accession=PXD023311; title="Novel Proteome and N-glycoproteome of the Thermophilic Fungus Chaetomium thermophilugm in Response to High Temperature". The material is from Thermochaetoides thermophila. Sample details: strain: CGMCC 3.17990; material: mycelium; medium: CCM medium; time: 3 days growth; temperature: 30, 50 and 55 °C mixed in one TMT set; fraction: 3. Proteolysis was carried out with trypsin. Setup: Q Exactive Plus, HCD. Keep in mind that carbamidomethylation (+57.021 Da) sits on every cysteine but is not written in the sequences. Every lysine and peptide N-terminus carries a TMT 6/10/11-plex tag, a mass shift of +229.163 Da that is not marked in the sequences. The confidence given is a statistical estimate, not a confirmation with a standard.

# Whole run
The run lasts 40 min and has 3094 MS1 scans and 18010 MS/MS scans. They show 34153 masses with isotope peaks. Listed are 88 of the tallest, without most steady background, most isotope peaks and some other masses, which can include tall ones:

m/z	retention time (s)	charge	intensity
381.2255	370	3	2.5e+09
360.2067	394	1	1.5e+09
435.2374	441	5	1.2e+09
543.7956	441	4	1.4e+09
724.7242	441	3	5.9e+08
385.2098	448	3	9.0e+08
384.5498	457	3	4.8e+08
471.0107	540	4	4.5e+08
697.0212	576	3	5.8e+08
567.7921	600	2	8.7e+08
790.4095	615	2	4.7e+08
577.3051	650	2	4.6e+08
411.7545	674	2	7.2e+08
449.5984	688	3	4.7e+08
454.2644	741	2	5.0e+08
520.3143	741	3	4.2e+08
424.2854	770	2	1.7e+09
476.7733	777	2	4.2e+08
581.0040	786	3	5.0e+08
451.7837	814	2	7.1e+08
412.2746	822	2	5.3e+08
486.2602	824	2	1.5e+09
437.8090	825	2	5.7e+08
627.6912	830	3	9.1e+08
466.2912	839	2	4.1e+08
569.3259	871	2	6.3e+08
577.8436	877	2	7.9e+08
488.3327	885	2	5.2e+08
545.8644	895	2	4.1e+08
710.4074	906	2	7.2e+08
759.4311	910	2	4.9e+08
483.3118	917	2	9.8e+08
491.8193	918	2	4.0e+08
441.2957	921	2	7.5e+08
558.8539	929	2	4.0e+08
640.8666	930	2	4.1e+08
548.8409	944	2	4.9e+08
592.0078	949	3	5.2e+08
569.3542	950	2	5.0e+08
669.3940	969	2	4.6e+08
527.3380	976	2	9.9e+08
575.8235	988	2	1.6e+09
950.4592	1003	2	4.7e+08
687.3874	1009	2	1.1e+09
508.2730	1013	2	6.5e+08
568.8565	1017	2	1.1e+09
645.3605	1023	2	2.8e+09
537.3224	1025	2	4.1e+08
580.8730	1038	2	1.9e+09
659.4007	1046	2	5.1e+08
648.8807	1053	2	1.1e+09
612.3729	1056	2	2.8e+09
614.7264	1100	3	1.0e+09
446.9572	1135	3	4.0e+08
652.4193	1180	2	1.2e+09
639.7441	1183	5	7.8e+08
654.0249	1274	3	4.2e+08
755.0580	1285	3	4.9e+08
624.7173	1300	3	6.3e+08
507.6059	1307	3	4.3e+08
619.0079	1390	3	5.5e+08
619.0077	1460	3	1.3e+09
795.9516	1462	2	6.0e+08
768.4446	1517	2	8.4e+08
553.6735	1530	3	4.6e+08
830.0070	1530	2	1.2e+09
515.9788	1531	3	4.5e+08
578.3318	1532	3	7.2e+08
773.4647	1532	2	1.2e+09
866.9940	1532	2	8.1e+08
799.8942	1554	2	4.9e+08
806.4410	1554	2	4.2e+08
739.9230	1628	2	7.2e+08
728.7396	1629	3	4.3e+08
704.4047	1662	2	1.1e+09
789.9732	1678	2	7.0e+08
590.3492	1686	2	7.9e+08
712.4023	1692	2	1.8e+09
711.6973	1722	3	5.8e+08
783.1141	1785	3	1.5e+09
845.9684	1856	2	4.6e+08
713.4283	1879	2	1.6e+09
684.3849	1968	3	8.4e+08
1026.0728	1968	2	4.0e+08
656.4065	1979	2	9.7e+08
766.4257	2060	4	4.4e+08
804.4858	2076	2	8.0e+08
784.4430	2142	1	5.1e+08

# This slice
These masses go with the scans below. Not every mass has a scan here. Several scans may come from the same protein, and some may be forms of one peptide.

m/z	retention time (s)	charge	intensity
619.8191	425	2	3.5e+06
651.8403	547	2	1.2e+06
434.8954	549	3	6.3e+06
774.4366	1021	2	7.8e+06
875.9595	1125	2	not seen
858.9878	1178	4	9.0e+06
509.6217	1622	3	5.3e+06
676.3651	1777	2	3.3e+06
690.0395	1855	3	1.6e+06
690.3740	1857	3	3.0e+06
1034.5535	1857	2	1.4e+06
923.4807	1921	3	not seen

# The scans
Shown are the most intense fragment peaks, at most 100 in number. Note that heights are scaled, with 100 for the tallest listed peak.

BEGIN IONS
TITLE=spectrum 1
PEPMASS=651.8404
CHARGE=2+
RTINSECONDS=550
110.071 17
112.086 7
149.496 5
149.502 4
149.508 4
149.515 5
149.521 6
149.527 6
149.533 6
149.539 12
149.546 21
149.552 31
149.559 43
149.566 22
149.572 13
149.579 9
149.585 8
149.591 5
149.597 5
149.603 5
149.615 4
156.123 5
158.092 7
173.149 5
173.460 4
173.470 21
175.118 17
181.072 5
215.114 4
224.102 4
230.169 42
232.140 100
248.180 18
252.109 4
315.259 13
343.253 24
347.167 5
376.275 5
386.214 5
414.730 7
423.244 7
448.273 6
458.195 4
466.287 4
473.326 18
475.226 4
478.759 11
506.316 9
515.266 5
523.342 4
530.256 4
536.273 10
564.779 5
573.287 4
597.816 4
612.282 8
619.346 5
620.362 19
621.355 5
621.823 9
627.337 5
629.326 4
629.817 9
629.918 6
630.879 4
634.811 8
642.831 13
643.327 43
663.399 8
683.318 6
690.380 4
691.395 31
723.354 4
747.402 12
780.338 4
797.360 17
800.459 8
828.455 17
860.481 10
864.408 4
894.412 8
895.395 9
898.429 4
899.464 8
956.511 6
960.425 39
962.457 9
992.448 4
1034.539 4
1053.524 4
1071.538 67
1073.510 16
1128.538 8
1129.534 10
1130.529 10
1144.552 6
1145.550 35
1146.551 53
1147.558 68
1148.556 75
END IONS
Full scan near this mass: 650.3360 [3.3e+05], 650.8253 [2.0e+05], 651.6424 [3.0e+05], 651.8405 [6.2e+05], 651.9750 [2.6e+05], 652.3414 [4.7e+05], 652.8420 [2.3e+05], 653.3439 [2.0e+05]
Candidate: LYNAHQDGR (0.99)
Source protein: Cellular morphogenesis protein (CTHT_0003490, G0RZM5, Chaetomium thermophilum)
Annotated peaks: [(232.14, "y2"), (1071.54, "b7"), (643.33, "p-NH3^2"), (230.17, "tag ion"), (960.43, "y8"), (691.40, "b4"), (343.25, "b1"), (620.36, "b3"), (110.07, "immonium H"), (175.12, "y1"), (797.36, "y7"), (828.46, "b5"), (642.83, "p-H2O^2"), (315.26, "a1"), (478.76, "b6^2"), (536.27, "b7^2"), (506.32, "b2"), (663.40, "a4"), (800.46, "a5"), (612.28, "y5"), (158.09, "y1-NH3"), (414.73, "b5^2"), (112.09, "immonium R-NH3"), (956.51, "b6"), (683.32, "y6"), (347.17, "y3"), (564.78, "b8^2"), (475.23, "y4"), (780.34, "y7-NH3"), (215.11, "y2-NH3"), (458.20, "y4-NH3"), (1053.52, "b7-H2O")]

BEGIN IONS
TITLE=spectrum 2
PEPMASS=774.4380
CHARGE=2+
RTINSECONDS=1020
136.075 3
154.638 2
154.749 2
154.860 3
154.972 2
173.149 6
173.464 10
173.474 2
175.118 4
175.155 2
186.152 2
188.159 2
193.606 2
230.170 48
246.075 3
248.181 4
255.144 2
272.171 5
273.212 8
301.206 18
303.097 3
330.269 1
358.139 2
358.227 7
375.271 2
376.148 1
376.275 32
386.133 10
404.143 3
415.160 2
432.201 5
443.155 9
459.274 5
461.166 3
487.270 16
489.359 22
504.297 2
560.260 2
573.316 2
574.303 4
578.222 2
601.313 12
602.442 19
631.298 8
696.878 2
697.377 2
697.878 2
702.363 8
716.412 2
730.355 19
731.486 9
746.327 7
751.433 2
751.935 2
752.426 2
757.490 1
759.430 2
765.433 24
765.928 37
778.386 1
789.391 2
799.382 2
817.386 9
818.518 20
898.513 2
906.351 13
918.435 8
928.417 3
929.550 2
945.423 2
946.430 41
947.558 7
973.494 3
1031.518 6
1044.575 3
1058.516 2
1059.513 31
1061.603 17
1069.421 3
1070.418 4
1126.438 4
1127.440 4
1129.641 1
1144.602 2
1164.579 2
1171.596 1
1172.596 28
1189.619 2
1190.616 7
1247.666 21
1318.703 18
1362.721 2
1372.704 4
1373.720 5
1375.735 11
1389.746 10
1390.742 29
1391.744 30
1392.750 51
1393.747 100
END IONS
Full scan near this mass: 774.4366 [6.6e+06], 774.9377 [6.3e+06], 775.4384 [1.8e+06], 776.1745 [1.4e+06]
Candidate: AGENESEILK (0.99)
Source protein: Thioredoxin-like protein (CTHT_0014430, G0S1Q4, Chaetomium thermophilum)
Annotated peaks: [(230.17, "tag ion"), (946.43, "b7"), (765.93, "p-NH3^2"), (376.28, "y1"), (1059.51, "b8"), (1172.60, "b9"), (765.43, "p-H2O^2"), (489.36, "y2"), (1247.67, "y9"), (818.52, "y5"), (730.36, "b5"), (602.44, "y3"), (301.21, "b1"), (1061.60, "y7"), (487.27, "b3"), (601.31, "b4"), (731.49, "y4"), (817.39, "b6"), (918.44, "a7"), (702.36, "a5"), (273.21, "a1"), (947.56, "y6"), (358.23, "b2"), (1031.52, "a8"), (459.27, "a3"), (1044.58, "y7-NH3"), (928.42, "b7-H2O"), (789.39, "a6"), (573.32, "a4"), (1144.60, "a9"), (799.38, "b6-H2O"), (929.55, "y6-H2O")]

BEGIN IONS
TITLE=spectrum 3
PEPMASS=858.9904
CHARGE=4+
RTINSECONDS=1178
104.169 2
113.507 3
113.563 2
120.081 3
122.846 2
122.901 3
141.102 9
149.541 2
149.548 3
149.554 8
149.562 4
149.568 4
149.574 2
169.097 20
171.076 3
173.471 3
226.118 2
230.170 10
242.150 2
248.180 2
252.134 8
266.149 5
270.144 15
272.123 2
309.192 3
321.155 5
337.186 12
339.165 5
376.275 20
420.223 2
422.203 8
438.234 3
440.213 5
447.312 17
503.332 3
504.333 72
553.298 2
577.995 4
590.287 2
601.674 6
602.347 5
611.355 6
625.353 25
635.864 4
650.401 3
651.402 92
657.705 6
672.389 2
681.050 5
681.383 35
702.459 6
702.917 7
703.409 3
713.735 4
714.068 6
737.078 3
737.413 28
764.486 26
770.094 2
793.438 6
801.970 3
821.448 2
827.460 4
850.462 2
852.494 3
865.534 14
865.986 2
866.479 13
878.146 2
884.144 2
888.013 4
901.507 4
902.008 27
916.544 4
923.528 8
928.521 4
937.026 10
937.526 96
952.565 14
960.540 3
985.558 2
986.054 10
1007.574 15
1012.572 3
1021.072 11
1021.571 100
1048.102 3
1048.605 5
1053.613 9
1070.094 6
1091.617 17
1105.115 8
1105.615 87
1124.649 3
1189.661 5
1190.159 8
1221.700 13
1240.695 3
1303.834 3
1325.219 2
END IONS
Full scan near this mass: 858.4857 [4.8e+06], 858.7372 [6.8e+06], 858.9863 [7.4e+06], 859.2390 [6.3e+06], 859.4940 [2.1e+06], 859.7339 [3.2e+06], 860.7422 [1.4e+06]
Candidate: unassigned

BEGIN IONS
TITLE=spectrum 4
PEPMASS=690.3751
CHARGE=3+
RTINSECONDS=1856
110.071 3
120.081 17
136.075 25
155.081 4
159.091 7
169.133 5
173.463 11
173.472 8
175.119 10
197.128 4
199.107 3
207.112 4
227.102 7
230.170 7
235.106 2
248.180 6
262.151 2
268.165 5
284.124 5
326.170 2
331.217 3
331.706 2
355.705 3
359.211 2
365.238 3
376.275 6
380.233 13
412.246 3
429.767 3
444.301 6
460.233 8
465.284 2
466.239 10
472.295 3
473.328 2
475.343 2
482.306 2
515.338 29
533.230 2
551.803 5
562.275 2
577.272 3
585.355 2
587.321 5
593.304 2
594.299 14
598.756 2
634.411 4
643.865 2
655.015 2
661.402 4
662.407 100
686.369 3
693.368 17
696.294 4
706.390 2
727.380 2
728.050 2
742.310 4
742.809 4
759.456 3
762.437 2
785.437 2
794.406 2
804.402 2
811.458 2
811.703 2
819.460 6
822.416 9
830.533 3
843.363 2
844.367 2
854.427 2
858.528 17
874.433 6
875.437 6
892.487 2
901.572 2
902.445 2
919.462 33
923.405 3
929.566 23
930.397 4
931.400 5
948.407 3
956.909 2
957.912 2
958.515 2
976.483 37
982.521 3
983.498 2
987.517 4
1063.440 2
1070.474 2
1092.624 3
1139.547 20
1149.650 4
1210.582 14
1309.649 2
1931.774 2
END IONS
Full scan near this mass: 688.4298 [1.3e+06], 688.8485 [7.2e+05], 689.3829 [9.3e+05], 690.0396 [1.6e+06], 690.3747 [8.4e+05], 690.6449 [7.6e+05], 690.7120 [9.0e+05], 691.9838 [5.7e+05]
Candidate: TLAFPVAYGPEVQGFSR at M+1 (0.99)
Source protein: Uncharacterized protein (CTHT_0025460, G0S5Z4, Chaetomium thermophilum)
Annotated peaks: [(662.41, "b4"), (976.48, "y9"), (919.46, "y8"), (515.34, "b3"), (136.08, "immonium Y"), (929.57, "b7"), (1139.55, "y10"), (693.37, "y6"), (858.53, "b6"), (120.08, "immonium F"), (594.30, "y5"), (1210.58, "y11"), (466.24, "y4"), (175.12, "y1"), (822.42, "y7"), (460.23, "y8^2"), (230.17, "tag ion"), (227.10, "PE internal"), (444.30, "b2"), (169.13, "PV-CO internal"), (284.12, "GPE internal"), (268.17, "PVA internal"), (1149.65, "b9"), (634.41, "a4"), (197.13, "PV internal"), (207.11, "AY-CO internal"), (155.08, "GP internal"), (199.11, "PE-CO internal"), (830.53, "a6"), (577.27, "y5-NH3"), (331.22, "b1"), (1092.62, "b8"), (759.46, "b5"), (326.17, "PEV internal"), (901.57, "a7"), (262.15, "y2"), (804.40, "y7-H2O"), (1309.65, "y12"), (235.11, "AY internal")]

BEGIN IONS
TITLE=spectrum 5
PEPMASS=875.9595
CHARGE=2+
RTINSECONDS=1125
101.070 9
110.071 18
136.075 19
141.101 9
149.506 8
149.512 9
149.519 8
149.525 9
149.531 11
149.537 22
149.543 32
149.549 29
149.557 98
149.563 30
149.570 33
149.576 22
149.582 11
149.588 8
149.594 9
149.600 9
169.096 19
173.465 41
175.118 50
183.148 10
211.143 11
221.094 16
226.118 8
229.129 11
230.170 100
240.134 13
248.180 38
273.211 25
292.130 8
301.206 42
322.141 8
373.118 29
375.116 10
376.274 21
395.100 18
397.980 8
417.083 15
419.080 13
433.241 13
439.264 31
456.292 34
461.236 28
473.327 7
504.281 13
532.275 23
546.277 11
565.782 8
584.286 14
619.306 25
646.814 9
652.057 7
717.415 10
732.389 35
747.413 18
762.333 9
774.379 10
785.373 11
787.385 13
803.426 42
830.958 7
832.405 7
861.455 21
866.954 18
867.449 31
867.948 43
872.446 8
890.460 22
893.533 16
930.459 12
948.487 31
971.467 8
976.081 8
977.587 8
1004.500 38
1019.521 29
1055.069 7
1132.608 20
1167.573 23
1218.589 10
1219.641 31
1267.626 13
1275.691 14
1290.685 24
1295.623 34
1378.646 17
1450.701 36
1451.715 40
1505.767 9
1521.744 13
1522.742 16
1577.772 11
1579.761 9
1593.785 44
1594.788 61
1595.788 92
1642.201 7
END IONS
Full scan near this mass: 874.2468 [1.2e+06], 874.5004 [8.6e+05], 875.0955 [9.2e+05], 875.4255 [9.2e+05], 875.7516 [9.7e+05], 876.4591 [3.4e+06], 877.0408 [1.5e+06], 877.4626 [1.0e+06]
Candidate: ACASLASNYQPLAR (0.99)
Source protein: Serine/threonine-protein kinase TOR (CTHT_0046380, G0S9M0, Chaetomium thermophilum)
Annotated peaks: [(230.17, "tag ion"), (175.12, "y1"), (867.95, "p-NH3^2+i"), (301.21, "b1"), (803.43, "b6"), (1451.72, "y13+i"), (1004.50, "b8"), (1450.70, "y13"), (732.39, "b5"), (1295.62, "b10"), (456.29, "y4"), (1219.64, "y11"), (867.45, "p-NH3^2"), (439.26, "y4-NH3"), (948.49, "y8"), (1019.52, "y9"), (461.24, "b2"), (619.31, "b4"), (273.21, "a1"), (1290.69, "y12"), (1167.57, "b9"), (532.28, "b3"), (890.46, "b7"), (861.46, "y7"), (1132.61, "y10"), (136.08, "immonium Y"), (866.95, "p-H2O^2"), (747.41, "y6"), (504.28, "a3"), (433.24, "a2"), (1267.63, "a10"), (229.13, "y2-NH3"), (1505.77, "b12"), (101.07, "immonium Q"), (872.45, "b7-H2O")]

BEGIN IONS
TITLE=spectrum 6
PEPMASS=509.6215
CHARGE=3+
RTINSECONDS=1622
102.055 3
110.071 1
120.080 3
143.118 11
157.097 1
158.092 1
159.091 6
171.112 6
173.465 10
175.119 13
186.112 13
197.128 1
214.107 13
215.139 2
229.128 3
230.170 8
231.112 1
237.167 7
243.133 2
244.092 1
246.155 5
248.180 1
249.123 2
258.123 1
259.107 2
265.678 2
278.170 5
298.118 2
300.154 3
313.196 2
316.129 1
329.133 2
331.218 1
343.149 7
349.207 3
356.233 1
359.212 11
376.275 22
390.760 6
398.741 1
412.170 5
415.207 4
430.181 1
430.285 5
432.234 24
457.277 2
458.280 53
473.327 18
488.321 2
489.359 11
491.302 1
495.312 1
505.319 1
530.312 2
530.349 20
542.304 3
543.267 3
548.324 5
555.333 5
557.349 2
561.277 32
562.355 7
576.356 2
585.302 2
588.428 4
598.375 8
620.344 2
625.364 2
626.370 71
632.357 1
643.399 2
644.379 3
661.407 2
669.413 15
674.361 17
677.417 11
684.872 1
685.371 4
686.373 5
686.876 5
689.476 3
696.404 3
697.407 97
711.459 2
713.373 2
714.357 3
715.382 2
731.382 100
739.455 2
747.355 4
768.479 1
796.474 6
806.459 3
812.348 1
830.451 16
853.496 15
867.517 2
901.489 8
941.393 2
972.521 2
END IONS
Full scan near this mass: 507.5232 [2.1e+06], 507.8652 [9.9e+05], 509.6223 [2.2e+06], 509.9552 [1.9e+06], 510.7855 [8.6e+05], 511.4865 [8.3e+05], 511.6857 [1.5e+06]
Candidate: EVPAAVGLEWAR (0.99)
Source protein: Uncharacterized protein (CTHT_0017180, G0S2G8, Chaetomium thermophilum)
Annotated peaks: [(731.38, "y6"), (697.41, "b5"), (626.37, "b4"), (458.28, "b2"), (561.28, "y4"), (432.23, "y3"), (674.36, "y5"), (830.45, "y7"), (669.41, "a5"), (853.50, "b7"), (175.12, "y1"), (359.21, "b1"), (143.12, "AV-CO internal"), (598.38, "a4"), (901.49, "y8"), (230.17, "tag ion"), (796.47, "b6"), (159.09, "immonium W"), (171.11, "AV internal"), (246.16, "y2"), (430.29, "a2"), (555.33, "b3"), (415.21, "y3-NH3"), (543.27, "y4-H2O"), (102.06, "immonium E"), (300.15, "GLE internal"), (229.13, "y2-NH3"), (714.36, "y6-NH3"), (972.52, "y9"), (298.12, "EW-H2O internal"), (243.13, "LE internal"), (713.37, "y6-H2O"), (215.14, "LE-CO internal"), (158.09, "y1-NH3"), (197.13, "VP internal"), (258.12, "WA internal"), (316.13, "EW internal"), (157.10, "VG internal"), (331.22, "a1"), (768.48, "a6")]

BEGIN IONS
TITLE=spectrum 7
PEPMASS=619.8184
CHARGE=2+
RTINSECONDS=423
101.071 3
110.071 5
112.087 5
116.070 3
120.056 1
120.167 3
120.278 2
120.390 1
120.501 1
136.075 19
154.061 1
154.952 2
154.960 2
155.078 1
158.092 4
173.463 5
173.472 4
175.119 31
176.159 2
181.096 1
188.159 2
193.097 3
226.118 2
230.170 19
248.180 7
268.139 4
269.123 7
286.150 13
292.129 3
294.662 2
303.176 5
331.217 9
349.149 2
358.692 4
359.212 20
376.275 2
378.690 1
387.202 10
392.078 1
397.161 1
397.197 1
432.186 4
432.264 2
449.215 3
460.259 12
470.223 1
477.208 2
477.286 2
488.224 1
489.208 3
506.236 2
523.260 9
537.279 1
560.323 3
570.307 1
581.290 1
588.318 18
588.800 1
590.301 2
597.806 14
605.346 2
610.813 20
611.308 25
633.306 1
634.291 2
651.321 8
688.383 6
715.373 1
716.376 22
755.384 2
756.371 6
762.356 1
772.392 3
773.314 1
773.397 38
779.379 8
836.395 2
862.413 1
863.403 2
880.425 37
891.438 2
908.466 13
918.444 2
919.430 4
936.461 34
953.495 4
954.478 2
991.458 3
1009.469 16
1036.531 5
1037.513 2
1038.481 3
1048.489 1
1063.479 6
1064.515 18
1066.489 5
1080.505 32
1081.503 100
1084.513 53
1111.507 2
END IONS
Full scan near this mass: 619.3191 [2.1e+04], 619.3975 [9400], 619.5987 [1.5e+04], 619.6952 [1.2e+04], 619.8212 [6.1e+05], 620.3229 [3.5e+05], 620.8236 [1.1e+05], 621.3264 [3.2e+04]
Candidate: ETQQGYQR (0.99)
Source protein: Lethal giant larvae (Lgl)-like C-terminal domain-containing protein (CTHT_0016850, G0S2D5, Chaetomium thermophilum)
Annotated peaks: [(773.40, "b5"), (880.43, "y7"), (936.46, "b6"), (175.12, "y1"), (611.31, "p-NH3^2"), (716.38, "b4"), (359.21, "b1"), (610.81, "p-H2O^2"), (136.08, "immonium Y"), (230.17, "tag ion"), (1064.52, "b7"), (588.32, "b3"), (908.47, "a6"), (286.15, "y2-NH3"), (460.26, "b2"), (523.26, "y4"), (331.22, "a1"), (779.38, "y6"), (651.32, "y5"), (756.37, "b5-NH3"), (688.38, "a4"), (303.18, "y2"), (112.09, "immonium R-NH3"), (919.43, "b6-NH3"), (158.09, "y1-NH3"), (449.22, "y3-NH3"), (101.07, "immonium Q"), (292.13, "YQ internal"), (560.32, "a3"), (755.38, "b5-H2O"), (634.29, "y5-NH3"), (506.24, "y4-NH3"), (863.40, "y7-NH3"), (349.15, "QGY internal"), (432.26, "a2"), (918.44, "b6-H2O"), (477.21, "QQGY internal"), (570.31, "b3-H2O"), (762.36, "y6-NH3"), (862.41, "y7-H2O")]

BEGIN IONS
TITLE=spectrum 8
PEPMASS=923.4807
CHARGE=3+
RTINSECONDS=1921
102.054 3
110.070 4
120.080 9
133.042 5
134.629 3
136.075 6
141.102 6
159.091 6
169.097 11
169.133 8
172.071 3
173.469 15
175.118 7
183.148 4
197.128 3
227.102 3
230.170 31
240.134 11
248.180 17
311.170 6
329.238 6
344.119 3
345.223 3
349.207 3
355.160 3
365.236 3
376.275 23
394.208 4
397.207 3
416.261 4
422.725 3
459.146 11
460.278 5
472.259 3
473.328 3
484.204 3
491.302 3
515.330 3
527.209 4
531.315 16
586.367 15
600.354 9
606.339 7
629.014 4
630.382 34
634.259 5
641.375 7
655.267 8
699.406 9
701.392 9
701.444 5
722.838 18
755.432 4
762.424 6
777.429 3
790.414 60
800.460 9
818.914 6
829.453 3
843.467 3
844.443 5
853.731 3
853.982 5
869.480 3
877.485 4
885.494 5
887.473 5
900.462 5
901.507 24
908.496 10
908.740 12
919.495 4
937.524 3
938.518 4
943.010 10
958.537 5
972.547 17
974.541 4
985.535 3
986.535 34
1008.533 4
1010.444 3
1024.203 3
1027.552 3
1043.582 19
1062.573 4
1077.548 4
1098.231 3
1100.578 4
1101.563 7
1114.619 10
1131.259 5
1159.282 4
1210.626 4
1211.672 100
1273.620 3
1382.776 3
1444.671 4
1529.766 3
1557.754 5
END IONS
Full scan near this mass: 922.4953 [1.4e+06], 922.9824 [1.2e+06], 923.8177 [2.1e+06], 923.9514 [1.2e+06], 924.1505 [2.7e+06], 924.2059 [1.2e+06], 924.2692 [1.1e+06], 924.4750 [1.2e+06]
Candidate: VMAVCPVN[+0.9840]GDNGLPAAATVDAVAGLR (0.85); alternatively VMAVCPVNGDN[+0.9840]GLPAAATVDAVAGLR (0.10)
Too few site-determining ions to place the modification firmly.
Source protein: Lethal giant larvae (Lgl)-like C-terminal domain-containing protein (CTHT_0016850, G0S2D5, Chaetomium thermophilum)
Annotated peaks (first sequence): [(1211.67, "y13"), (790.41, "b5"), (986.54, "b7"), (630.38, "b4"), (230.17, "tag ion"), (901.51, "y9"), (1043.58, "y11"), (972.55, "y10"), (531.32, "b3"), (586.37, "y6"), (169.10, "PA internal"), (240.13, "PAA internal"), (1114.62, "y12"), (800.46, "y8"), (701.39, "y7"), (169.13, "PV-CO internal"), (175.12, "y1"), (606.34, "y13^2"), (1101.56, "b8"), (141.10, "PA-CO internal"), (329.24, "b1"), (311.17, "PAAA internal"), (958.54, "a7"), (887.47, "b6"), (460.28, "b2"), (1557.75, "b13"), (133.04, "immonium C(cam)"), (416.26, "y4"), (1444.67, "b12"), (484.20, "PVN[+0.9840]GD internal"), (345.22, "y3"), (515.33, "y5"), (1273.62, "b10"), (344.12, "GDNG internal"), (197.13, "PV internal"), (172.07, "NG internal"), (1529.77, "a13")]

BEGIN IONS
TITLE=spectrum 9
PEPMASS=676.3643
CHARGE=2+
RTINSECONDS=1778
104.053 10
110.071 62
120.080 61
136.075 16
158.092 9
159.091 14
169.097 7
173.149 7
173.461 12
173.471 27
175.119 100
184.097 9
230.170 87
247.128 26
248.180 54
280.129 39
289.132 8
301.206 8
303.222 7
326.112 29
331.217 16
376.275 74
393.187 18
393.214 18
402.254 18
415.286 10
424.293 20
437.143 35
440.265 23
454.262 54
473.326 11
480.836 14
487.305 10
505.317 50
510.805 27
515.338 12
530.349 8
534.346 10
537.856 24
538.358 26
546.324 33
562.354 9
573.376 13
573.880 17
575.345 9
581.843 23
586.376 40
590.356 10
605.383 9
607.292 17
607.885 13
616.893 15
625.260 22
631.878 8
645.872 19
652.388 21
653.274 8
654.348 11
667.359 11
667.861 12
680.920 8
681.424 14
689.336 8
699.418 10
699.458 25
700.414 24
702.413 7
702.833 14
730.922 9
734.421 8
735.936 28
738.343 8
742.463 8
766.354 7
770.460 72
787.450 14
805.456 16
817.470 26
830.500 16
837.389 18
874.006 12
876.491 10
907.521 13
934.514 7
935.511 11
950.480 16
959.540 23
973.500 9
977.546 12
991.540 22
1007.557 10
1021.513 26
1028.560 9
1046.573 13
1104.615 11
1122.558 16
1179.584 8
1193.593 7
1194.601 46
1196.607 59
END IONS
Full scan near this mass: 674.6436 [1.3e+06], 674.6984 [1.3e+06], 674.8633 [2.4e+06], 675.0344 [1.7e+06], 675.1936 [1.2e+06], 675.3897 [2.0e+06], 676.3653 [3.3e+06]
Candidate: TALAIMESMR (0.99)
Source protein: Serine/threonine-protein kinase TOR (CTHT_0046380, G0S9M0, Chaetomium thermophilum)
Annotated peaks: [(175.12, "y1"), (230.17, "tag ion"), (586.38, "b4"), (1021.51, "y9"), (699.46, "b5"), (959.54, "b7"), (402.25, "b2"), (837.39, "y7"), (393.19, "y3"), (331.22, "b1"), (830.50, "b6"), (950.48, "y8"), (1046.57, "b8"), (515.34, "b3"), (667.86, "p-H2O^2+i"), (667.36, "p-H2O^2"), (104.05, "immonium M"), (1028.56, "b8-H2O"), (158.09, "y1-NH3"), (289.13, "y2-NH3"), (653.27, "y5"), (303.22, "a1"), (766.35, "y6")]

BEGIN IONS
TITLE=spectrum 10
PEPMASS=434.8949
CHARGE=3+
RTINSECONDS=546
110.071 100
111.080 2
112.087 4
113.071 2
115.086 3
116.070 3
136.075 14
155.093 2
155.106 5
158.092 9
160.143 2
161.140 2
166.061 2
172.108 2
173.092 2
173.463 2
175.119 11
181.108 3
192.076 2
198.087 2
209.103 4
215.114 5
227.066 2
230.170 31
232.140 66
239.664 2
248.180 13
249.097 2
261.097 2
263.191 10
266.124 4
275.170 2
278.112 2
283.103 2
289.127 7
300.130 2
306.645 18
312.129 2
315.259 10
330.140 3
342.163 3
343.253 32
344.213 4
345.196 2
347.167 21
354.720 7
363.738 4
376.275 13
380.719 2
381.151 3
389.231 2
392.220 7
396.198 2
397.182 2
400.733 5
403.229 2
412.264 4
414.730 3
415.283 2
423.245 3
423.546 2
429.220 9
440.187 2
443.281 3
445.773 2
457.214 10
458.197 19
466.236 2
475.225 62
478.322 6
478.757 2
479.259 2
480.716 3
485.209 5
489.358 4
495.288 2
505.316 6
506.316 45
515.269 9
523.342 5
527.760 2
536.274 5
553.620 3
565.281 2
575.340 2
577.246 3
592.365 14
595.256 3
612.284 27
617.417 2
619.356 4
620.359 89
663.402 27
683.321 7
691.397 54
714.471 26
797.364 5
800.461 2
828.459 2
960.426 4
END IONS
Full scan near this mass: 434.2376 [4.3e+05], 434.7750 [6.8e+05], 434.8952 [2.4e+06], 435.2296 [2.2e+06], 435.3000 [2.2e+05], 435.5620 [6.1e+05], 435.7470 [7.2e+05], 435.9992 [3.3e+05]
The same neutral mass as scan 1, at another charge and at about the same time. Shared peaks include scan 1's y1, y2, y3, y4, y5, y6, y7 and y8.
Candidate: LYNAHQDGR (0.99)
Source protein: Cellular morphogenesis protein (CTHT_0003490, G0RZM5, Chaetomium thermophilum)
Annotated peaks: [(110.07, "immonium H"), (620.36, "b3"), (232.14, "y2"), (475.23, "y4"), (691.40, "b4"), (506.32, "b2"), (343.25, "b1"), (230.17, "tag ion"), (612.28, "y5"), (663.40, "a4"), (347.17, "y3"), (458.20, "y4-NH3"), (306.65, "y5^2"), (592.37, "a3"), (136.08, "immonium Y"), (175.12, "y1"), (457.21, "y4-H2O"), (315.26, "a1"), (429.22, "p-NH3^3"), (158.09, "y1-NH3"), (683.32, "y6"), (478.32, "a2"), (215.11, "y2-NH3"), (797.36, "y7"), (536.27, "b7^2"), (209.10, "AH internal"), (266.12, "HQ internal"), (112.09, "immonium R-NH3"), (960.43, "y8"), (330.14, "y3-NH3"), (480.72, "y8^2"), (414.73, "b5^2"), (381.15, "HQD internal"), (181.11, "AH-CO internal"), (342.16, "y6^2"), (595.26, "y5-NH3"), (527.76, "b7-NH3^2"), (278.11, "YN internal"), (479.26, "b6^2+i"), (828.46, "b5"), (478.76, "b6^2"), (800.46, "a5")]

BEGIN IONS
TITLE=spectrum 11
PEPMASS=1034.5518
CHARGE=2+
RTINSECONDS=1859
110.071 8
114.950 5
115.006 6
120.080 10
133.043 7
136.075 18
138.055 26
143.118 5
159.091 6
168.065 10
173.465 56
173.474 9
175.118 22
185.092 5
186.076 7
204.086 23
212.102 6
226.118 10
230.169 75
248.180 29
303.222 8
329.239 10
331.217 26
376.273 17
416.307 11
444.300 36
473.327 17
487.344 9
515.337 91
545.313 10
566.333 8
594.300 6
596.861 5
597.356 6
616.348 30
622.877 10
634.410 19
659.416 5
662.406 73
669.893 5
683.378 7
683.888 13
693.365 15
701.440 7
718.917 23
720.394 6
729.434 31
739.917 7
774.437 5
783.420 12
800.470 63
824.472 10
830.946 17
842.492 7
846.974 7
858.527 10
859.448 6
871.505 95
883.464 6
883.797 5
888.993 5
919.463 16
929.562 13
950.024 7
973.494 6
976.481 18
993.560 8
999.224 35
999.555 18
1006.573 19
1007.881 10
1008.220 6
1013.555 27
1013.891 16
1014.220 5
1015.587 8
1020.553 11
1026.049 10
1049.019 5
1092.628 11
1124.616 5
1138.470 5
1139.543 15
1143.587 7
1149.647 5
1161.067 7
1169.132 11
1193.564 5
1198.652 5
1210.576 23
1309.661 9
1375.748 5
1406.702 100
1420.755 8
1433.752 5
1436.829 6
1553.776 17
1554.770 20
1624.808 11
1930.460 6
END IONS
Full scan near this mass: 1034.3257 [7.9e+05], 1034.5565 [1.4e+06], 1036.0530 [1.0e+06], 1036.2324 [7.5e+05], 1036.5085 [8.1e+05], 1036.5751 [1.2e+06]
Candidate: TLAFPVAYGPEVQGFSR (0.99)
Source protein: Uncharacterized protein (CTHT_0025460, G0S5Z4, Chaetomium thermophilum)
Annotated peaks: [(1406.70, "y13"), (515.34, "b3"), (230.17, "tag ion"), (662.41, "b4"), (444.30, "b2"), (331.22, "b1"), (1210.58, "y11"), (175.12, "y1"), (1554.77, "y14+i"), (634.41, "a4"), (136.08, "immonium Y"), (976.48, "y9"), (1553.78, "y14"), (919.46, "y8"), (1139.54, "y10"), (693.37, "y6"), (929.56, "b7"), (1092.63, "b8"), (416.31, "a2"), (1624.81, "y15"), (858.53, "b6"), (120.08, "immonium F"), (1026.05, "p-NH3^2"), (1309.66, "y12"), (487.34, "a3"), (303.22, "a1"), (594.30, "y5"), (1149.65, "b9"), (1375.75, "b11"), (1193.56, "y11-NH3")]

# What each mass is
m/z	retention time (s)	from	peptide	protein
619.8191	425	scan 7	ETQQGYQR	Lethal giant larvae (Lgl)-like C-terminal domain-containing protein (G0S2D5)
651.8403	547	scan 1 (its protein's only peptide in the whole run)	LYNAHQDGR	Cellular morphogenesis protein (G0RZM5) (rests on one peptide)
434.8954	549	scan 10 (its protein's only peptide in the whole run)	LYNAHQDGR	Cellular morphogenesis protein (G0RZM5) (rests on one peptide)
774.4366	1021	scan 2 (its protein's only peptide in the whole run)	AGENESEILK	Thioredoxin-like protein (G0S1Q4) (rests on one peptide)
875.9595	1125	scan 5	ACASLASNYQPLAR	Serine/threonine-protein kinase TOR (G0S9M0)
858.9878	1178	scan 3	unknown	-
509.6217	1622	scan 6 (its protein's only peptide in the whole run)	EVPAAVGLEWAR	Uncharacterized protein (G0S2G8) (rests on one peptide)
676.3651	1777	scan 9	TALAIMESMR	Serine/threonine-protein kinase TOR (G0S9M0)
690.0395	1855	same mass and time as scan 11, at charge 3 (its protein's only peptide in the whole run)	TLAFPVAYGPEVQGFSR	Uncharacterized protein (G0S5Z4) (rests on one peptide)
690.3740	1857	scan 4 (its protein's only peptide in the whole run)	TLAFPVAYGPEVQGFSR at M+1	Uncharacterized protein (G0S5Z4) (rests on one peptide)
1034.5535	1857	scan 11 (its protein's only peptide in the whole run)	TLAFPVAYGPEVQGFSR	Uncharacterized protein (G0S5Z4) (rests on one peptide)
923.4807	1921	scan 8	VMAVCPVN[+0.9840]GDNGLPAAATVDAVAGLR (site uncertain)	Lethal giant larvae (Lgl)-like C-terminal domain-containing protein (G0S2D5)

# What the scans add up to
- Scans 5 and 9: 2 peptides of Serine/threonine-protein kinase TOR (CTHT_0046380, G0S9M0, Chaetomium thermophilum). These scans cover residues 1168-1181 and 1856-1865 of its 2440 residues.
- Scans 7 and 8: 2 peptides of Lethal giant larvae (Lgl)-like C-terminal domain-containing protein (CTHT_0016850, G0S2D5, Chaetomium thermophilum). These scans cover residues 766-791 and 917-924 of its 1065 residues.